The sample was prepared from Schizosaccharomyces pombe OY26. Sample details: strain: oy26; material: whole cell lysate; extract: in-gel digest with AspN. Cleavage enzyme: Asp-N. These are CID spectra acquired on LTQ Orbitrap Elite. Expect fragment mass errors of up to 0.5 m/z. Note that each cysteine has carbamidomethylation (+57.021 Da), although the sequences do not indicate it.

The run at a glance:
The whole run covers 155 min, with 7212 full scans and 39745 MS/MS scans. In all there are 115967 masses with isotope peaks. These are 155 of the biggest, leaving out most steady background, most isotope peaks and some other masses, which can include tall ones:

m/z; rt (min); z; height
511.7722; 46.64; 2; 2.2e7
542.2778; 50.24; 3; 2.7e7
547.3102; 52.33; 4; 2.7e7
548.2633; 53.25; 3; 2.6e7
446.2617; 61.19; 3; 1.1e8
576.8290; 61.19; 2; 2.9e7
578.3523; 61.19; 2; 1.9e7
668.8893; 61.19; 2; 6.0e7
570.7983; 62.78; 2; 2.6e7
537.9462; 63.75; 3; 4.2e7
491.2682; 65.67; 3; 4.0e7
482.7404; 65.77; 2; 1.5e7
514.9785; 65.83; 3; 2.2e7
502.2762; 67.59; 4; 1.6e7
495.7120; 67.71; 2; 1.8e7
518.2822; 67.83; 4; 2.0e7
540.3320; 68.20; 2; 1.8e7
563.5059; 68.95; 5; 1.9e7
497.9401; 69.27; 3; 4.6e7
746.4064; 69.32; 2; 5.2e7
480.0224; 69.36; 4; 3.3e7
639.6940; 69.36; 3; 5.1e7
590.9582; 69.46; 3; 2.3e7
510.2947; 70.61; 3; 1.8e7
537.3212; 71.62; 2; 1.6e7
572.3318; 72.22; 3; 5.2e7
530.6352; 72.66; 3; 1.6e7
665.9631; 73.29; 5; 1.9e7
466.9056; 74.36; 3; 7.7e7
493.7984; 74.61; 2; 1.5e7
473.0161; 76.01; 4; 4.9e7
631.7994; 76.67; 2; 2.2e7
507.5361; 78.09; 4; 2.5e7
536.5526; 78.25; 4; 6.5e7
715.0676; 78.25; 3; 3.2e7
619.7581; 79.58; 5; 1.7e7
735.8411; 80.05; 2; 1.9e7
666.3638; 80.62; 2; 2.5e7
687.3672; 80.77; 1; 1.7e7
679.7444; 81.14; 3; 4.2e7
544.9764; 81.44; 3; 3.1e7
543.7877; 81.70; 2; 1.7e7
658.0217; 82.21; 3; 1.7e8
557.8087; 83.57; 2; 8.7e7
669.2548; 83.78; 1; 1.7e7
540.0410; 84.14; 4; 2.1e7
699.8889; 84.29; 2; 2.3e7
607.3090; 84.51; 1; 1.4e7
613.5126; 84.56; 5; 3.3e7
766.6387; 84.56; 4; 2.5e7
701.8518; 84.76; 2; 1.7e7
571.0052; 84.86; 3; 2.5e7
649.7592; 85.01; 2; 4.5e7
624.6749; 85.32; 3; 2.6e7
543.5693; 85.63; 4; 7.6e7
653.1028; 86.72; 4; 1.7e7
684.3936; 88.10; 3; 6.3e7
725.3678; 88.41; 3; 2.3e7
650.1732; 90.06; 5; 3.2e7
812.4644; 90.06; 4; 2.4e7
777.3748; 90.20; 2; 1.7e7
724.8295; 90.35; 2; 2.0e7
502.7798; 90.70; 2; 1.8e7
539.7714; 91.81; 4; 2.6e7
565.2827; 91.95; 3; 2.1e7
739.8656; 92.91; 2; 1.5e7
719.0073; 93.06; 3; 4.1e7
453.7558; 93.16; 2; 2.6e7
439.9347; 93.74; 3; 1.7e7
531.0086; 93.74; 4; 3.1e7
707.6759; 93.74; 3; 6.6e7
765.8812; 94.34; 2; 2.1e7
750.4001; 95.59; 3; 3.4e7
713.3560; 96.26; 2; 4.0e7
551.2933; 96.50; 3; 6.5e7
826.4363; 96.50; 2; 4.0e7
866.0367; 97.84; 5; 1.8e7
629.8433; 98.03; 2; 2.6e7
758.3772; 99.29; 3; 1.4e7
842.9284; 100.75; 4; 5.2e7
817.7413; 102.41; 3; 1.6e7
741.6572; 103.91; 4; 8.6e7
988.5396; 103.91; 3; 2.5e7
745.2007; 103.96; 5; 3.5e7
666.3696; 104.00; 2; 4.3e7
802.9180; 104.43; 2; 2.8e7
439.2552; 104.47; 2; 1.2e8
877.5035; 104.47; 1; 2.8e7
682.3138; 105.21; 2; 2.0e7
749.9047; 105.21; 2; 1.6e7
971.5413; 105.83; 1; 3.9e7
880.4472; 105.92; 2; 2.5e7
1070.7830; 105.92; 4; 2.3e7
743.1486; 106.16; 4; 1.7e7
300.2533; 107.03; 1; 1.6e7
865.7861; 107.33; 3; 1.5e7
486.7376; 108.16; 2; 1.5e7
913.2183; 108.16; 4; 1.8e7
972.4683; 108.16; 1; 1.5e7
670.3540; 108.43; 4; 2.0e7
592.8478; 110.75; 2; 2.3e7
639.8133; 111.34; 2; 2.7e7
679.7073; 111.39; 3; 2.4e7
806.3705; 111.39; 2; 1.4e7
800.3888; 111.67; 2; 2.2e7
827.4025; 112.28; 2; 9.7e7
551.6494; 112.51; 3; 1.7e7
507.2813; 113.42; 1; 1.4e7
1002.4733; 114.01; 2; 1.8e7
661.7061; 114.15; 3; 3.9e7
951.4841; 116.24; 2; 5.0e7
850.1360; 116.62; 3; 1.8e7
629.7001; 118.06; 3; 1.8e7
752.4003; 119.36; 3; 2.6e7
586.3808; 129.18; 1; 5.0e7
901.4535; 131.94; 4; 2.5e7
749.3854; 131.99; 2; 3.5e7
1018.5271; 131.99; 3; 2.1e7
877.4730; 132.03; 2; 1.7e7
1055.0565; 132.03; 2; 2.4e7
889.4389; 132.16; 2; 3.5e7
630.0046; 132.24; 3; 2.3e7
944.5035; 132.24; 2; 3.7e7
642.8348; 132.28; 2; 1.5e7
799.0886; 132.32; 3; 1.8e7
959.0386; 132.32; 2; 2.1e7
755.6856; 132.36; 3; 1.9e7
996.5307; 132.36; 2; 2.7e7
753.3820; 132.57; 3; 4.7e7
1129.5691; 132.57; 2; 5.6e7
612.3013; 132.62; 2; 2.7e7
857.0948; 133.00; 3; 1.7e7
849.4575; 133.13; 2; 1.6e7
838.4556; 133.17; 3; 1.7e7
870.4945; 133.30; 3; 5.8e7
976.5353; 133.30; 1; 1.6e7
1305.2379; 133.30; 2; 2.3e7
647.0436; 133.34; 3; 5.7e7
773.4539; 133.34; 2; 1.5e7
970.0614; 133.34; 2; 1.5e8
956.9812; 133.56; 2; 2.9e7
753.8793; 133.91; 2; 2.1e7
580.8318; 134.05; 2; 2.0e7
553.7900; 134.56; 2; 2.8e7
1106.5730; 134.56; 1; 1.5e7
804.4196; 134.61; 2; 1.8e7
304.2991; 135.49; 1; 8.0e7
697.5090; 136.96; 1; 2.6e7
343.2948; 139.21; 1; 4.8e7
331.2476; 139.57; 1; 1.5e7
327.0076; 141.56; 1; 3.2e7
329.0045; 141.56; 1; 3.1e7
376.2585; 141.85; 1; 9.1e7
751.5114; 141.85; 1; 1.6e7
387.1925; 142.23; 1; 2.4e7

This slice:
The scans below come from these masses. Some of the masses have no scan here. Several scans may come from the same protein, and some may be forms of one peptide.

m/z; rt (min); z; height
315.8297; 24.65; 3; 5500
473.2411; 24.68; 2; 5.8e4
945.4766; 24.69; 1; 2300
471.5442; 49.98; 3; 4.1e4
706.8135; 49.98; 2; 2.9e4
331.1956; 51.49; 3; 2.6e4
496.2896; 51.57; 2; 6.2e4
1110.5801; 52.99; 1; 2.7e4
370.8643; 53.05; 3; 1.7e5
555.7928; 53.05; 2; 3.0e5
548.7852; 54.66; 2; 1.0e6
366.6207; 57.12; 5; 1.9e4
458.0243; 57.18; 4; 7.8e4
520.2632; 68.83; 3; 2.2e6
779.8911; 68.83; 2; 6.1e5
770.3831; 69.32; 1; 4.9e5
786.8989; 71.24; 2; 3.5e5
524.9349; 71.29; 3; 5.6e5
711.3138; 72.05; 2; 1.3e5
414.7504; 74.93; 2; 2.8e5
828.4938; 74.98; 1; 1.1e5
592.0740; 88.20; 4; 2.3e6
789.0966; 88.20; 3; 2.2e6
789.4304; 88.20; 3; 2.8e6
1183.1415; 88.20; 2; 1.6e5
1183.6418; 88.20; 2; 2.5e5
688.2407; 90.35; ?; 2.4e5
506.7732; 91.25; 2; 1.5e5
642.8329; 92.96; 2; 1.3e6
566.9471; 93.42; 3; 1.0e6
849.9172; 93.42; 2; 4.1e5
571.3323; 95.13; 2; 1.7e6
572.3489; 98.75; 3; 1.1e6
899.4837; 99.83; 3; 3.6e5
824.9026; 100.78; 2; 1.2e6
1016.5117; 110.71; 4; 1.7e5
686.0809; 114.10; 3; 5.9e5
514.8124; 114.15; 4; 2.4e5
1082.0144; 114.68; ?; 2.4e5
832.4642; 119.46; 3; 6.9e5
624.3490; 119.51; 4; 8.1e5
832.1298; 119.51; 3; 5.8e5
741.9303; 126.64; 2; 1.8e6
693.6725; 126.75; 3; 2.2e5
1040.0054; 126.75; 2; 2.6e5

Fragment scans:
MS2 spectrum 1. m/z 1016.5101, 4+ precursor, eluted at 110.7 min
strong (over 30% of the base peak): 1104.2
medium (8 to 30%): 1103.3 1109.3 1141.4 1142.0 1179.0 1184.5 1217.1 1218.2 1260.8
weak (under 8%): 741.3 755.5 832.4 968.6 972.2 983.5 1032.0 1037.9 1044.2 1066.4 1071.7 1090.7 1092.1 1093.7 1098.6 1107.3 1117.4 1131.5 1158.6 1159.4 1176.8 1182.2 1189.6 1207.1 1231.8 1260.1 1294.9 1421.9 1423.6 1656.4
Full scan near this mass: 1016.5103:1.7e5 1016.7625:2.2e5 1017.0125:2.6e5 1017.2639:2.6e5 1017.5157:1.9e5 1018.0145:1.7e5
Interpreted peaks: none
Leading candidate: unassigned

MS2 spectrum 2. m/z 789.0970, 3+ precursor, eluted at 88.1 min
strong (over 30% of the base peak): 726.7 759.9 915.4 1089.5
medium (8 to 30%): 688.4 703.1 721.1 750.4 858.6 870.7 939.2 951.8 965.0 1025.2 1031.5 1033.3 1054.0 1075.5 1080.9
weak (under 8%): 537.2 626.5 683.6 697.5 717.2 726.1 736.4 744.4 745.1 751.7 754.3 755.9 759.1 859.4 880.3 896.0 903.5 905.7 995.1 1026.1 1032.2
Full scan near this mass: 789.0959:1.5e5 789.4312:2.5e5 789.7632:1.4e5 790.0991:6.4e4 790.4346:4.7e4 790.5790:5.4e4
Interpreted peaks: 1089.5: b20++, 726.7: b20+++, 759.9: b21+++, 915.4: y17++, 965.0: y18++, 703.1: b19+++, 750.4: a8, 1033.3: y19++, 1054.0: b19++, 688.4: b13++ or y7-NH3, 951.8: b17++, 858.6: y16++, 1031.5: b10-NH3, 1025.2: b18++, 537.2: b5
Leading candidate: DGQHVIGARNTLLERQLFGAVA - 90%

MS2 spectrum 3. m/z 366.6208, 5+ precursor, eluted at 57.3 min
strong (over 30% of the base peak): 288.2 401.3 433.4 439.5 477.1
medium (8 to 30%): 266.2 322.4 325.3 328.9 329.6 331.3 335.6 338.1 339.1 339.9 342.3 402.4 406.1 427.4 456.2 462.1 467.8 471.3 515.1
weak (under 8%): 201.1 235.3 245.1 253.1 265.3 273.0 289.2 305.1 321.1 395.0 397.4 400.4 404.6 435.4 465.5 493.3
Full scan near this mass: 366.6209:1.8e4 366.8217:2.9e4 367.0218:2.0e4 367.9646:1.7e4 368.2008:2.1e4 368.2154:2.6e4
Interpreted peaks: 401.3: b10+++, 471.3: b4, 342.3: b3, 331.3: y3, 325.3: b3-NH3
Leading candidate: QGRELRADFKLIAKAL - 90%

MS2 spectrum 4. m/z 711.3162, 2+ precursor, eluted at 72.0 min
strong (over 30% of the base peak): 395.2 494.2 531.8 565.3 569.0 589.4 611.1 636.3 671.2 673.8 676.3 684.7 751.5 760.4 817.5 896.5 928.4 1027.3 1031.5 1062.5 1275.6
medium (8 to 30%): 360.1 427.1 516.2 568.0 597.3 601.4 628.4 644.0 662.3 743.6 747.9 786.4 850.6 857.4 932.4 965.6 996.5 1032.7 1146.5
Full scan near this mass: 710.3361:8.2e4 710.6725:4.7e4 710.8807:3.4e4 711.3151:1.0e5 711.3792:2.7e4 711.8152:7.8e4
Interpreted peaks: 1031.5: b10, 760.4: b7, 1275.6: b12, 817.5: b8, 569.0: y10++, 597.3: y11++, 662.3: y6, 516.2: b10++, 1032.7: b10 isotope, 932.4: b9, 1146.5: b11
Leading candidate: DLGRNGFGDVDEQ - 99%

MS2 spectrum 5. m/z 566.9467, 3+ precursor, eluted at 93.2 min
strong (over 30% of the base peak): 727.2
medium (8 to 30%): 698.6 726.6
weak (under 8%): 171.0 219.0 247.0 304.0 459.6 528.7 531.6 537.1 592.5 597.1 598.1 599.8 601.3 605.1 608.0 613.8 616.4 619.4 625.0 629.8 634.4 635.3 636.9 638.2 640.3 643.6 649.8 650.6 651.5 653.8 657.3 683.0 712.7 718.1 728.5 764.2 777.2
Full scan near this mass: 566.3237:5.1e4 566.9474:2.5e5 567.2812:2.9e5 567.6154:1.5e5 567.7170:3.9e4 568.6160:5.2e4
Interpreted peaks: 727.2: y13++, 698.6: y12++, 625.0: y11++, 219.0: a2, 247.0: b2
Leading candidate: DMGFEPQIRHIVEGA - 90%

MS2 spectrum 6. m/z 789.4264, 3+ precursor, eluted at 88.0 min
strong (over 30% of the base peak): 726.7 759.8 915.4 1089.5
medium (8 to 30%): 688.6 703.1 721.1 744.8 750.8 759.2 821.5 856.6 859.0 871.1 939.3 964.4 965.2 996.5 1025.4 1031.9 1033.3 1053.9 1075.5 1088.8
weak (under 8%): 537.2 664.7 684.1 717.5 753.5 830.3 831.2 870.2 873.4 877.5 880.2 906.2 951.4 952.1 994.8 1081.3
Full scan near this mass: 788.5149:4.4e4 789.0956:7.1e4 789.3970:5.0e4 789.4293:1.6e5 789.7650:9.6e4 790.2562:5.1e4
Compared with scan 2, this peptide measures about 0.99 Da heavier. The peaks in common include that scan's b5, b17++, b19++, b20++, b21+++, y16++, y17++ and y18++.
Interpreted peaks: 1089.5: b20++, 915.4: y17++, 759.8: b21+++, 1053.9: b19++, 1025.4: b18++ or y19-NH3++, 1088.8: y20-H2O++, 859.0: y16++, 965.2: y18++, 821.5: y15-H2O++, 753.5: b14++, 952.1: b17++, 537.2: b5
Leading candidate: DGQHVIGARN[+0.9840]TLLERQLFGAVA - 65% or DGQHVIGARNTLLERQ[+0.9840]LFGAVA - 25%

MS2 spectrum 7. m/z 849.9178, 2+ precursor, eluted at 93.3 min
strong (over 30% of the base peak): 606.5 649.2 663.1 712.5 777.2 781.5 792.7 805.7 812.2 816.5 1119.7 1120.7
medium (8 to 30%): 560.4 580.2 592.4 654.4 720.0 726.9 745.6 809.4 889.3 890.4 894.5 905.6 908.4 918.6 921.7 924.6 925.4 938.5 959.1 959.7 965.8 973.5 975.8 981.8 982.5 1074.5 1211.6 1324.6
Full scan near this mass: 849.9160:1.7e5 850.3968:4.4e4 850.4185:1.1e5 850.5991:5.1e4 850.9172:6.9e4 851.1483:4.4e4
Interpreted peaks: 1119.7: y10, 712.5: b12++, 777.2: b13++, 792.7: y14++, 663.1: b11++, 1120.7: y10 isotope, 606.5: b10++, 781.5: y7, 805.7: b14++, 1074.5: b9, 726.9: y13++, 1211.6: b10, 560.4: y10++, 894.5: y8, 1324.6: b11, 580.2: b5, 918.6: b8
Leading candidate: DMGFEPQIRHIVEGA - 99%

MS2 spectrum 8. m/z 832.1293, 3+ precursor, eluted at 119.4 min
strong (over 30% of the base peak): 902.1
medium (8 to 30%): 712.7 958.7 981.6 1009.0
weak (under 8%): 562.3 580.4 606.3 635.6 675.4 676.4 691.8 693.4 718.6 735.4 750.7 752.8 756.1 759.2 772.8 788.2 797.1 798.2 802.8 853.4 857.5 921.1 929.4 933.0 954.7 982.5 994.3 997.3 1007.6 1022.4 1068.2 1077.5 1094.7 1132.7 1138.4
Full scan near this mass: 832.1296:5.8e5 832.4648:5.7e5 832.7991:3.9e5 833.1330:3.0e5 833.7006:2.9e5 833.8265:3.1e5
Interpreted peaks: 1009.0: y18++, 712.7: y19-H2O+++, 981.6: y8, 675.4: b6-H2O, 693.4: b6, 735.4: y6, 580.4: b5, 982.5: y8 isotope, 606.3: y5, 1094.7: y9, 562.3: b5-H2O, 676.4: b6-H2O isotope
Leading candidate: DILHTLPPEGLTLIFVETKRMA - 90%

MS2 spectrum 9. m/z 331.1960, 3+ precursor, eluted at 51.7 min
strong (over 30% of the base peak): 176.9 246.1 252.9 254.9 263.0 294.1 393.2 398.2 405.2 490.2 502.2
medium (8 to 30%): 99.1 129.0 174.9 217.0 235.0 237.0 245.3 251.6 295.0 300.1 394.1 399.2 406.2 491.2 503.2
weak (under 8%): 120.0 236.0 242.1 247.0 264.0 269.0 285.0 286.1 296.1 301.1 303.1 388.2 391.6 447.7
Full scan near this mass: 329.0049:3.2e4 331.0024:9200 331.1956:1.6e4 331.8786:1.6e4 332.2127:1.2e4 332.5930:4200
Interpreted peaks: 393.2: y3, 405.2: b3, 502.2: b4, 294.1: y5++, 490.2: y4, 246.1: y2, 300.1: b5++, 251.6: b4++, 394.1: y3 isotope, 503.2: b4 isotope, 406.2: b3 isotope, 491.2: y4 isotope, 388.2: b3-NH3, 120.0: imm(F)
Leading candidate: KYIPPFAR - 99%

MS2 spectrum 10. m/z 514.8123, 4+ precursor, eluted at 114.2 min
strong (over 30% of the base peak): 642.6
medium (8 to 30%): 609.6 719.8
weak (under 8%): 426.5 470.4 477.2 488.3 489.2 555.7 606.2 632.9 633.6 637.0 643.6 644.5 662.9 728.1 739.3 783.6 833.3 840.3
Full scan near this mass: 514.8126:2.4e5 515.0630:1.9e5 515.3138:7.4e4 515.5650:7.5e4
Interpreted peaks: 642.6: b17+++, 719.8: b13++, 609.6: b16+++, 470.4: b8++, 662.9: b12++
Leading candidate: DLIDRGRISLANIKFLVL - 90%

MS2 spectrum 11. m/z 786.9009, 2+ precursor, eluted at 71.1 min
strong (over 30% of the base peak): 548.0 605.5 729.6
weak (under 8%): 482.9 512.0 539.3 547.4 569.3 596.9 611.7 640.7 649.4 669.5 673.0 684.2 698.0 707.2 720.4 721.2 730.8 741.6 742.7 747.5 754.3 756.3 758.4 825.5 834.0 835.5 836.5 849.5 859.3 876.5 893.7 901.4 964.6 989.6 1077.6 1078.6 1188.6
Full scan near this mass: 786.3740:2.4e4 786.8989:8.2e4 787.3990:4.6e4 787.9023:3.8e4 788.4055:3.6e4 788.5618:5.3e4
Interpreted peaks: 729.6: y12++, 548.0: b9++, 605.5: b10++, 876.5: y7, 1188.6: y10, 964.6: b8-NH3, 836.5: b7-NH3, 720.4: y6, 835.5: b7-H2O, 989.6: y8
Leading candidate: DIRAQIRQIDQGC - 99%

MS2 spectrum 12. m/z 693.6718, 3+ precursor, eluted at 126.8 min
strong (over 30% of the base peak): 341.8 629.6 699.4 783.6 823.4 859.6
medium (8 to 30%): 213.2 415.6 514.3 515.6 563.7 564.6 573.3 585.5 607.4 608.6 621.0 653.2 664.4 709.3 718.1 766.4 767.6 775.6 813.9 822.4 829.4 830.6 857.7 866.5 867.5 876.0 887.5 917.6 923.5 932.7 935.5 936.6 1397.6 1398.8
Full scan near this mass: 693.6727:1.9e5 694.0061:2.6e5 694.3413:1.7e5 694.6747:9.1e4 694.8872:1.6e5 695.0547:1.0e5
Interpreted peaks: 783.6: b14++, 629.6: y12++, 341.8: y7++, 699.4: b12++, 822.4: b7, 829.4: y8, 1397.6: b12, 573.3: y11++, 935.5: b8, 767.6: y14++, 514.3: y5, 664.4: y7-H2O, 585.5: y6, 709.3: b6, 866.5: y16-H2O++, 1398.8: b12 isotope, 213.2: y2
Leading candidate: DTLTDYLLNSNFPATSIHG - 99%

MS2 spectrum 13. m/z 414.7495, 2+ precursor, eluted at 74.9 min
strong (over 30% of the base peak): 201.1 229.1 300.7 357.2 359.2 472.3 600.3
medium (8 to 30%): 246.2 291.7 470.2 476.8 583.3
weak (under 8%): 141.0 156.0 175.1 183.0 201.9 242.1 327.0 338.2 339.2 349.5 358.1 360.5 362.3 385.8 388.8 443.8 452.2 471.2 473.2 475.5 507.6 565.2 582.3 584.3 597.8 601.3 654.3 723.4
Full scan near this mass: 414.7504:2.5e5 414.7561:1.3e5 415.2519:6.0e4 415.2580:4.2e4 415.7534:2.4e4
Interpreted peaks: 600.3: y5, 472.3: y4, 201.1: a2, 357.2: b3, 300.7: y5++, 359.2: y3, 229.1: b2, 246.2: y2, 583.3: b5, 470.2: b4, 339.2: b3-H2O, 175.1: y1, 601.3: y5 isotope, 654.3: b6, 358.1: b3 isotope, 473.2: y4 isotope, 471.2: b4 isotope, 452.2: b4-H2O, 584.3: b5 isotope
Leading candidate: DIQLLAR - 99%

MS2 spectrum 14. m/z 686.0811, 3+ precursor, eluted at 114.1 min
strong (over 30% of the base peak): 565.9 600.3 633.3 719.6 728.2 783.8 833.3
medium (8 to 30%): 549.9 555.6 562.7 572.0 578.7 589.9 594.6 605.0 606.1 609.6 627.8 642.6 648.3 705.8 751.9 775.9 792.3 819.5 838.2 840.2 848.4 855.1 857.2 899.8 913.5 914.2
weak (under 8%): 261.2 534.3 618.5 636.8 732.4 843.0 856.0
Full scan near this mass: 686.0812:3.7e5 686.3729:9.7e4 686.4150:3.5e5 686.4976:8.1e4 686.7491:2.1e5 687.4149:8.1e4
Same neutral mass as scan 10, at another charge and at about the same time. Shared peaks include that scan's b13++, b16+++ and b17+++.
Interpreted peaks: 783.8: b14++, 719.6: b13++, 609.6: b16+++, 572.0: b15+++, 857.2: b15++, 913.5: b16++, 642.6: b17+++, 606.1: b11++, 534.3: y14+++, 732.4: y6
Leading candidate: DLIDRGRISLANIKFLVL - 90%

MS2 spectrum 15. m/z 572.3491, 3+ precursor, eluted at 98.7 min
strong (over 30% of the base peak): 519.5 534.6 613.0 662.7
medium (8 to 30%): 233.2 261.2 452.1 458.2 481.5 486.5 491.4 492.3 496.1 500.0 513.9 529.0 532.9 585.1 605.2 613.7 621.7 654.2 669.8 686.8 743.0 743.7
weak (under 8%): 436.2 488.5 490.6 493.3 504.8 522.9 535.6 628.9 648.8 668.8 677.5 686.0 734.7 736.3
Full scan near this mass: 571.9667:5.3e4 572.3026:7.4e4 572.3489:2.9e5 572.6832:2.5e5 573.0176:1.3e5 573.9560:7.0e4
Compared with scan 14, this peptide measures about 341.20 Da lighter. Shifted by that mass, divided by the ion's charge: scan 14's b14++ to 613.0 (b11++ here), b15++ to 686.8 (b12++ here), b15+++ to 458.2 (b12+++ here), b16++ to 743.0 (b13++ here).
Interpreted peaks: 613.0: b11++, 743.0: b13++, 686.8: b12++, 492.3: b9++, 458.2: b12+++, 491.4: y4, 677.5: b12-H2O++
Leading candidate: DRGRISLANIKFLVL - 90%

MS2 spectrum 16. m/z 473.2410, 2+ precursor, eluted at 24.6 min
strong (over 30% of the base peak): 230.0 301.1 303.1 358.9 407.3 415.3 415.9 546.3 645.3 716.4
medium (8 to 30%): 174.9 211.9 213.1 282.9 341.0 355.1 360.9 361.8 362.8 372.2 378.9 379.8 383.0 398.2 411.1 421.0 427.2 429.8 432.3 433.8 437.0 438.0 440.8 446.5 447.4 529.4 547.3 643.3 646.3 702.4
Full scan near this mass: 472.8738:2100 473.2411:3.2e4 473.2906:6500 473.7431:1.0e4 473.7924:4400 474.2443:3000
Interpreted peaks: 415.9: y7++, 546.3: y4, 358.9: y6++, 645.3: y5, 303.1: y2, 230.0: b2, 301.1: b3, 716.4: y6, 432.3: y3, 547.3: y4 isotope, 646.3: y5 isotope, 643.3: b6
Leading candidate: DNAVNEKR - 99%

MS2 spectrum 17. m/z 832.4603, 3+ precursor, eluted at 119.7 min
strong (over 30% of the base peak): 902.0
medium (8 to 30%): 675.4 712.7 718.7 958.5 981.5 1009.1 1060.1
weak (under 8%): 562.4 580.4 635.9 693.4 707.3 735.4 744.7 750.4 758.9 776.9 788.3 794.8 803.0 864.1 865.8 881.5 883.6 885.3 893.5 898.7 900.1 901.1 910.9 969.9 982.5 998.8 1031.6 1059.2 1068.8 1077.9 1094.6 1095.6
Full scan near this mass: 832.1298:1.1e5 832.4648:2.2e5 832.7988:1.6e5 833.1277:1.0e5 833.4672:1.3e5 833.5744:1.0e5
Interpreted peaks: 902.0: y16++, 958.5: y17++, 981.5: y8, 718.7: y19+++, 675.4: b6-H2O, 693.4: b6, 982.5: y8 isotope, 1094.6: y9, 735.4: y6, 1095.6: y9 isotope, 580.4: b5
Leading candidate: DILHTLPPEGLTLIFVETKRMA with an M+1 precursor - 90%

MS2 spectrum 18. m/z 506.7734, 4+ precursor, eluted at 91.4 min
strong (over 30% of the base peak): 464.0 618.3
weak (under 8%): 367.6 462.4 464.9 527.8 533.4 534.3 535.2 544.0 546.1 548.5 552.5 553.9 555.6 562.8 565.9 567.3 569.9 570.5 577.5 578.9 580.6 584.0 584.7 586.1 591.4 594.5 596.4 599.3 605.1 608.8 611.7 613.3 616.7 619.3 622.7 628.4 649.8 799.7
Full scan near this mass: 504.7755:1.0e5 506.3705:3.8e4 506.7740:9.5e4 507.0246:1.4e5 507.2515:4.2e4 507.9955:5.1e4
Interpreted peaks: 594.5: b5
Leading candidate: DLHLDFTLPGFPSIELIP - 50%

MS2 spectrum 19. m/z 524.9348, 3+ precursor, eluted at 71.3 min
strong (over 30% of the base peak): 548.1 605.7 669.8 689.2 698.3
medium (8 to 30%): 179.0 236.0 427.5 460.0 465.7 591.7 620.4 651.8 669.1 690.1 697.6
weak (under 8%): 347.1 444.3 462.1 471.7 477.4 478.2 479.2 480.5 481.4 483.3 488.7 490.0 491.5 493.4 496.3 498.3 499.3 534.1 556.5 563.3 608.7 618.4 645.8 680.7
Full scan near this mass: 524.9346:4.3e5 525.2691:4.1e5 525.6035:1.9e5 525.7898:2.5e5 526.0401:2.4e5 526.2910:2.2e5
Interpreted peaks: 669.8: b11++, 698.3: b12++, 548.1: b9++, 605.7: b10++, 465.7: b12+++, 179.0: y1, 236.0: y2, 427.5: b7++, 491.5: b8++, 462.1: y4-NH3, 479.2: y4, 347.1: y3-NH3
Leading candidate: DIRAQIRQIDQGC - 99%

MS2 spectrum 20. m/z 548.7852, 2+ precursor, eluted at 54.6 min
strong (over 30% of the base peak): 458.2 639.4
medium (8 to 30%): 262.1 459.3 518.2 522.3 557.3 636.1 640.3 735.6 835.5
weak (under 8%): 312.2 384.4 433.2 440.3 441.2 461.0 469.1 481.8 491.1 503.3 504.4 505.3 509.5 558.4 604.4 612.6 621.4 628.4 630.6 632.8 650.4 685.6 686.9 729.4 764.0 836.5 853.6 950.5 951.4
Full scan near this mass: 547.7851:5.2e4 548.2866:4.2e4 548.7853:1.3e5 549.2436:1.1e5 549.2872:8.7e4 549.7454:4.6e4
Interpreted peaks: 639.4: b7, 458.2: y4, 640.3: b7 isotope, 557.3: y5, 459.3: y4 isotope, 835.5: b9, 262.1: y2, 522.3: b6-H2O, 621.4: b7-H2O, 950.5: b10, 469.1: b5, 440.3: y4-H2O, 558.4: y5 isotope, 853.6: y9, 951.4: b10 isotope, 628.4: y6
Leading candidate: DKGPAAVPVDQ - 99%

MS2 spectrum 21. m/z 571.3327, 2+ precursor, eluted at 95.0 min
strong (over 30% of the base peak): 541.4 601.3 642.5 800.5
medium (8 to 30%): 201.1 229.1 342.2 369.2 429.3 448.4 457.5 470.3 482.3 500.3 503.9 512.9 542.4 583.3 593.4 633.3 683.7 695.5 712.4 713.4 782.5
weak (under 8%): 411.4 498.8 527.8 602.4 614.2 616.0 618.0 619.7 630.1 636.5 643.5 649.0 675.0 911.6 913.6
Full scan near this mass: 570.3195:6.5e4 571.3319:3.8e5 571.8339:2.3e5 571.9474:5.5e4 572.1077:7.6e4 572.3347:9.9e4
Interpreted peaks: 541.4: y5, 642.5: y6, 800.5: y8, 601.3: b6, 782.5: y8-H2O, 713.4: y7, 583.3: b6-H2O, 482.3: b5-H2O, 229.1: b2, 342.2: b3, 695.5: y7-H2O, 201.1: a2, 429.3: b4, 512.9: b10++, 542.4: y5 isotope, 500.3: b5, 457.5: y9++, 643.5: y6 isotope, 911.6: b9, 913.6: y9, 411.4: b4-H2O, 602.4: b6 isotope
Leading candidate: DLLSATPGRLV - 99%

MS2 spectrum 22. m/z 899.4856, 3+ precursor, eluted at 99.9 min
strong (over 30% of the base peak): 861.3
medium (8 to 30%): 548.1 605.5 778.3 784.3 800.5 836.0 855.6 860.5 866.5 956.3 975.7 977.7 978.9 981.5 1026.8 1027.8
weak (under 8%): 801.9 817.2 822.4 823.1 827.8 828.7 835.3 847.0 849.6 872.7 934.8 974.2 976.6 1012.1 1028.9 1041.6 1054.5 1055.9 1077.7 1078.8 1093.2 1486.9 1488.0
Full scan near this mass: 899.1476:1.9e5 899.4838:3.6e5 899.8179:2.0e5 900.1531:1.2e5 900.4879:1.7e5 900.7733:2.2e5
Interpreted peaks: 548.1: b9++, 605.5: b10++, 778.3: b13++, 860.5: b23+++, 1026.8: y10, 981.5: b8, 800.5: y8, 1486.9: y14, 801.9: y15++, 1488.0: y14 isotope, 1077.7: b9-NH3
Leading candidate: DIRAQIRQIDQGCDLLSATPGRLV with an M+1 precursor - 90%

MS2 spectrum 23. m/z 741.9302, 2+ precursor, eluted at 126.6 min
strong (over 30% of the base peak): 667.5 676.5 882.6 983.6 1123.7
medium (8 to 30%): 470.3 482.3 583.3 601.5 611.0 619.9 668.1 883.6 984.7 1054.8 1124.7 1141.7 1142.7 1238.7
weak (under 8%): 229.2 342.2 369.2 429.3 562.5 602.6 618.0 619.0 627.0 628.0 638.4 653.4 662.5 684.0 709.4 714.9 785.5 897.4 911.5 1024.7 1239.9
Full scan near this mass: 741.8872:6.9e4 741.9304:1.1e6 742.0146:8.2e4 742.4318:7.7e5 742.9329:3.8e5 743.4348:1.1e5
Against scan 21, this peptide measures about 341.19 Da heavier. Recurring here: that scan's b2, b4, b6 and b9. Shifted by that mass, divided by the ion's charge: scan 21's y5 to 882.6 (y8 here), y6 to 983.6 (y9 here), y7 to 1054.8 (y10 here), y8 to 1141.7 (y11 here), y9++ to 628.0 (y12++ here).
Interpreted peaks: 882.6: y8, 676.5: b13++, 667.5: b13-H2O++, 1123.7: b11, 983.6: y9, 611.0: b12-H2O++, 601.5: b6, 883.6: y8 isotope, 583.3: b6-H2O, 619.9: b12++, 1141.7: y11, 984.7: y9 isotope, 1054.8: y10, 1238.7: b12, 1142.7: y11 isotope, 482.3: b5-H2O, 429.3: b4, 628.0: y12++, 229.2: b2, 619.0: y12-H2O++, 1024.7: b10, 602.6: b6 isotope, 785.5: y7, 911.5: b9
Leading candidate: DLLSATPGRLVDLI - 99%

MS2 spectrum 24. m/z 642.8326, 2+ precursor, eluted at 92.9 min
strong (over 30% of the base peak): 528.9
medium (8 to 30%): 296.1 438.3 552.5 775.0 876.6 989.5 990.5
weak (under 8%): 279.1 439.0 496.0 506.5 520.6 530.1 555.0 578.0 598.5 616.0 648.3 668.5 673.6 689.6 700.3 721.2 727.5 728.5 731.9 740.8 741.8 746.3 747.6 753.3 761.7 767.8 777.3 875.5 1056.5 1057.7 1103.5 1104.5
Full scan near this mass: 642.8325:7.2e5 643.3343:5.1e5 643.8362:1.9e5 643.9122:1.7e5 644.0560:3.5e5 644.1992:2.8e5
Interpreted peaks: 528.9: y9++, 989.5: b9, 990.5: b9 isotope, 552.5: b10++, 296.1: y2, 1056.5: y9, 746.3: y6, 777.3: b7, 279.1: y2-NH3, 1057.7: y9 isotope, 1103.5: b10
Leading candidate: DIPNVTHVINY - 99%

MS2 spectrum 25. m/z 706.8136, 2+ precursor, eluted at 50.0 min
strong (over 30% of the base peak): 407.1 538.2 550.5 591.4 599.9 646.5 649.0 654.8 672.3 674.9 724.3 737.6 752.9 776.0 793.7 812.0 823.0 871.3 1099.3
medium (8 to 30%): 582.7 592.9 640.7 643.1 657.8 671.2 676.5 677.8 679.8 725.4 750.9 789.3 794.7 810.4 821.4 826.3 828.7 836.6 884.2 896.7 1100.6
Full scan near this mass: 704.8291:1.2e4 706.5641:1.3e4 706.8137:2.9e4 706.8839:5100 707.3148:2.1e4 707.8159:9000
Interpreted peaks: 724.3: y7, 599.9: y11++, 871.3: y8, 538.2: y5, 1099.3: y10, 550.5: y10++, 725.4: y7 isotope, 671.2: b6-H2O
Leading candidate: DVVNNFGESSHAH - 99%

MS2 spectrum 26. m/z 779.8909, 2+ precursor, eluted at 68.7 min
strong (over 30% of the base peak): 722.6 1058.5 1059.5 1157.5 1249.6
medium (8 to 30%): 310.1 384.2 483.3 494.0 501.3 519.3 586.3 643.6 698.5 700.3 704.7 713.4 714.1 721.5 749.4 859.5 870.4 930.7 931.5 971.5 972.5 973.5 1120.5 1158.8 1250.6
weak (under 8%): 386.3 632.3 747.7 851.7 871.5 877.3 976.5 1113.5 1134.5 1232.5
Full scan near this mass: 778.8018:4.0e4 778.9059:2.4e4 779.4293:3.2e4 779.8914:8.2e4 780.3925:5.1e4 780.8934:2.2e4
Interpreted peaks: 722.6: y13++, 1058.5: y9, 1157.5: y10, 1059.5: y9 isotope, 1249.6: b12, 700.3: y5, 870.4: y7, 501.3: b5, 859.5: b9, 643.6: y11++, 971.5: y8, 1250.6: b12 isotope, 310.1: y2, 713.4: y13-H2O++, 586.3: y4, 973.5: b10, 483.3: b5-H2O, 972.5: y8 isotope, 384.2: b4-H2O, 1120.5: b11, 1232.5: b12-NH3, 871.5: y7 isotope
Leading candidate: DGTKVSTGINFEKY - 99%

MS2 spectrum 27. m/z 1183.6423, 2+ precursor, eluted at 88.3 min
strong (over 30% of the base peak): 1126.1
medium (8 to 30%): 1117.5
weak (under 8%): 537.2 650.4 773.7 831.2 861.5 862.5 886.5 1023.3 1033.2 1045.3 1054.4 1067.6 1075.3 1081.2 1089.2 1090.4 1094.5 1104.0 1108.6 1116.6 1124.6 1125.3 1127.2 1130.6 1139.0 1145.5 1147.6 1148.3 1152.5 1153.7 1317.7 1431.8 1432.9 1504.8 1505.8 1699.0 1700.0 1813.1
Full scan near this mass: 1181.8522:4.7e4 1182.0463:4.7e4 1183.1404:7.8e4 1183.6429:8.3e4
Interpreted peaks: 1126.1: y21++, 1117.5: y21-NH3++, 861.5: y8, 1504.8: b14, 1116.6: y21-H2O++, 1699.0: y16-NH3, 1700.0: y16-NH3 isotope, 862.5: y8 isotope, 537.2: b5, 1033.2: y19++, 1505.8: b14 isotope, 1317.7: y12, 1431.8: y13, 1432.9: y13 isotope, 650.4: b6
Leading candidate: DGQHVIGARNTLLERQLFGAVA with an M+1 precursor - 95%

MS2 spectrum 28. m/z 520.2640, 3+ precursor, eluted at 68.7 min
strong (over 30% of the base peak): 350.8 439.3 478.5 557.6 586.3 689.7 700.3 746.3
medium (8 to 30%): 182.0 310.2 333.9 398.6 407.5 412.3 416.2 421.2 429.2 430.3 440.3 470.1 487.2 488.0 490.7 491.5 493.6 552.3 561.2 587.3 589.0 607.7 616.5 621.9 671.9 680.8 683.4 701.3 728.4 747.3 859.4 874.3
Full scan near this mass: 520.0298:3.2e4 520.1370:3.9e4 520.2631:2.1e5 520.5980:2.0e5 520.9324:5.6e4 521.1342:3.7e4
The same neutral mass as scan 26, in a different charge state and at about the same time. Shared peaks include scan 26's b9, y2, y4 and y5.
Interpreted peaks: 700.3: y5, 586.3: y4, 689.7: b13++, 746.3: b8, 350.8: y5++, 478.5: b10-H2O++, 439.3: y3, 701.3: y5 isotope, 407.5: y6++, 859.4: b9, 587.3: y4 isotope, 421.2: y3-H2O or b9-H2O++, 747.3: b8 isotope, 616.5: b12-H2O++, 487.2: b10++, 310.2: y2, 182.0: y1, 728.4: b8-H2O, 440.3: y3 isotope
Leading candidate: DGTKVSTGINFEKY - 99%

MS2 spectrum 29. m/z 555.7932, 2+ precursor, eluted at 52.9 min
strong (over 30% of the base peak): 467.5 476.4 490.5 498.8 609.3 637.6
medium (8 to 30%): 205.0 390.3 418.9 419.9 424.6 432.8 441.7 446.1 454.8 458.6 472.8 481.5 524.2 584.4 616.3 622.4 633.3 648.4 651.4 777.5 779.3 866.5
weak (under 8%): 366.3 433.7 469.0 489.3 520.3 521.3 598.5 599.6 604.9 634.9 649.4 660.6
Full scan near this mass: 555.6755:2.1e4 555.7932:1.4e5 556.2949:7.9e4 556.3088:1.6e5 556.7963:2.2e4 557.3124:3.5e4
Interpreted peaks: 490.5: b8++, 779.3: y6, 390.3: y3-H2O or y6++, 866.5: b7, 651.4: y5, 616.3: b5, 454.8: y7++, 489.3: y8-H2O++, 598.5: b5-H2O
Leading candidate: DSEKRSYLL - 99%

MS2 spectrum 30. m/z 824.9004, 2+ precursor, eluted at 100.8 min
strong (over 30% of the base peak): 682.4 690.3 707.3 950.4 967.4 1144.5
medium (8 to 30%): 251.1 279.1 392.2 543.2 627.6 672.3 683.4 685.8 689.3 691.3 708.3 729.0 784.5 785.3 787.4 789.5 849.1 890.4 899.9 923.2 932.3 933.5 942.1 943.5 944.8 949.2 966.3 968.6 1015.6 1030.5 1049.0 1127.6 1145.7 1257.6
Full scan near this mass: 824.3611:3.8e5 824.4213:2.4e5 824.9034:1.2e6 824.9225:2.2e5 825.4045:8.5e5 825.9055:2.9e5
Against scan 12, the neutral mass is about 430.21 Da lighter. Shifted by that mass: scan 12's b6 to 279.1 (b2 here), b7 to 392.2 (b3 here), b12 to 967.4 (b8 here).
Interpreted peaks: 682.4: y7, 1144.5: y11, 967.4: b8, 950.4: b8-NH3, 1030.5: y10, 943.5: y9, 683.4: y7 isotope, 392.2: b3, 1145.7: y11 isotope, 689.3: b6-NH3, 251.1: a2, 685.8: y13++, 1127.6: y11-NH3, 1257.6: y12, 787.4: b14++, 279.1: b2
Leading candidate: DYLLNSNFPATSIHG - 99%

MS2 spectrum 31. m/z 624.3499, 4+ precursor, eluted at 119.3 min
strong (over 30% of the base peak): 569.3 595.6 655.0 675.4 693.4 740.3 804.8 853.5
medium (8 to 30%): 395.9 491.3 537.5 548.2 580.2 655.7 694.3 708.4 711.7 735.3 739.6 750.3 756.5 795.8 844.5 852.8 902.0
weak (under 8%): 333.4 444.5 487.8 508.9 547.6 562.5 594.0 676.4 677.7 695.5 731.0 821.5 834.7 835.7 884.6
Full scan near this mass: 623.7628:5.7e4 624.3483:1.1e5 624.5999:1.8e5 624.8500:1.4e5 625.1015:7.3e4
Same neutral mass as scan 8, in a different charge state and at about the same time. The peaks in common include scan 8's b5, b6 and y6.
Interpreted peaks: 740.3: y13++, 693.4: b6, 655.0: y11++, 804.8: y14++, 569.3: y15+++, 675.4: b6-H2O, 852.8: y15++, 902.0: y16++, 694.3: b6 isotope, 395.9: b7++, 711.7: y12++, 537.5: b10++, 735.3: y6, 580.2: b5, 491.3: y8++, 676.4: b6-H2O isotope, 594.0: b11++, 508.9: b9++, 731.0: y13-H2O++
Leading candidate: DILHTLPPEGLTLIFVETKRMA - 99%

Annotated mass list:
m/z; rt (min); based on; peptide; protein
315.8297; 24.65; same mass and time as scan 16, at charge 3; DNAVNEKR; SPCC63.14
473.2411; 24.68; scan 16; DNAVNEKR; SPCC63.14
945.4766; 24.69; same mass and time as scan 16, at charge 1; DNAVNEKR; SPCC63.14
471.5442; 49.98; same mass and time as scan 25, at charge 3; DVVNNFGESSHAH; SPCC63.14
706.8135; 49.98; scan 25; DVVNNFGESSHAH; SPCC63.14
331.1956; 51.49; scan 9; KYIPPFAR; ded1
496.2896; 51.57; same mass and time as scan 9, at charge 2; KYIPPFAR; ded1
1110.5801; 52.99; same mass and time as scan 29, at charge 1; DSEKRSYLL; ded1
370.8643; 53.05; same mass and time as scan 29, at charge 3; DSEKRSYLL; ded1
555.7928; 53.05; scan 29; DSEKRSYLL; ded1
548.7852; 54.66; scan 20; DKGPAAVPVDQ; ded1
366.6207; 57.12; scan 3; QGRELRADFKLIAKAL; -
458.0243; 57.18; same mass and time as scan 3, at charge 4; QGRELRADFKLIAKAL; -
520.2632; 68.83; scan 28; DGTKVSTGINFEKY; ded1
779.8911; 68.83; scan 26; DGTKVSTGINFEKY; ded1
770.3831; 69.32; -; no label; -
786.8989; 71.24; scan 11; DIRAQIRQIDQGC; ded1
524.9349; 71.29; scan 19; DIRAQIRQIDQGC; ded1
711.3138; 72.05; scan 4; DLGRNGFGDVDEQ; SPCC63.14
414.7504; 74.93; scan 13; DIQLLAR; ded1
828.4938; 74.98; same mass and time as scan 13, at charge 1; DIQLLAR; ded1
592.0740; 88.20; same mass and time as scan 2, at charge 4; DGQHVIGARNTLLERQLFGAVA; ded1
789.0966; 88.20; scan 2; DGQHVIGARNTLLERQLFGAVA; ded1
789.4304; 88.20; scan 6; DGQHVIGARN[+0.9840]TLLERQLFGAVA (site uncertain); ded1
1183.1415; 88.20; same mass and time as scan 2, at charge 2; DGQHVIGARNTLLERQLFGAVA; ded1
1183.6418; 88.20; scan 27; DGQHVIGARNTLLERQLFGAVA with an M+1 precursor; ded1
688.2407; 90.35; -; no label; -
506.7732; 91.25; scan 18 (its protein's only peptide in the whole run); DLHLDFTLPGFPSIELIP (only a guess); SPAC12B10.01c, if the peptide is right (rests on one peptide)
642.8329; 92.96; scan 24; DIPNVTHVINY; ded1
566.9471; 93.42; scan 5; DMGFEPQIRHIVEGA; ded1
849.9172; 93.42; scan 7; DMGFEPQIRHIVEGA; ded1
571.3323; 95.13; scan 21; DLLSATPGRLV; ded1
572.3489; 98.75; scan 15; DRGRISLANIKFLVL; ded1
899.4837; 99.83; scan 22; DIRAQIRQIDQGCDLLSATPGRLV with an M+1 precursor; ded1
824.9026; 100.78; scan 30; DYLLNSNFPATSIHG; ded1
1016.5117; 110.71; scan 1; no label; -
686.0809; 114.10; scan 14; DLIDRGRISLANIKFLVL; ded1
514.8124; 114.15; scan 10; DLIDRGRISLANIKFLVL; ded1
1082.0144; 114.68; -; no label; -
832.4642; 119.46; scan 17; DILHTLPPEGLTLIFVETKRMA with an M+1 precursor; ded1
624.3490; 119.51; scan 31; DILHTLPPEGLTLIFVETKRMA; ded1
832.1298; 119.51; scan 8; DILHTLPPEGLTLIFVETKRMA; ded1
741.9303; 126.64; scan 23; DLLSATPGRLVDLI; ded1
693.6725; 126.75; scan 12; DTLTDYLLNSNFPATSIHG; ded1
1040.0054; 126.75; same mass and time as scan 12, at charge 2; DTLTDYLLNSNFPATSIHG; ded1

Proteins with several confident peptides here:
- Scans 2, 5, 6, 7, 8, 9, 10, 11, 12, 13, 14, 15, 17, 19, 20, 21, 22, 23, 24, 26, 27, 28, 29, 30 and 31: 17 peptides of ATP-dependent RNA helicase ded1 (ded1, O13370). These scans cover residues 29-36, 118-153, 233-243, 294-335, 343-357, 377-383, 413-462 and 495-505 of its 636 residues.
- Scans 4, 16 and 25: 3 peptides of Uncharacterized protein C63.14 (SPCC63.14, Q9Y7U0). These scans cover residues 840-873 of its 1184 residues.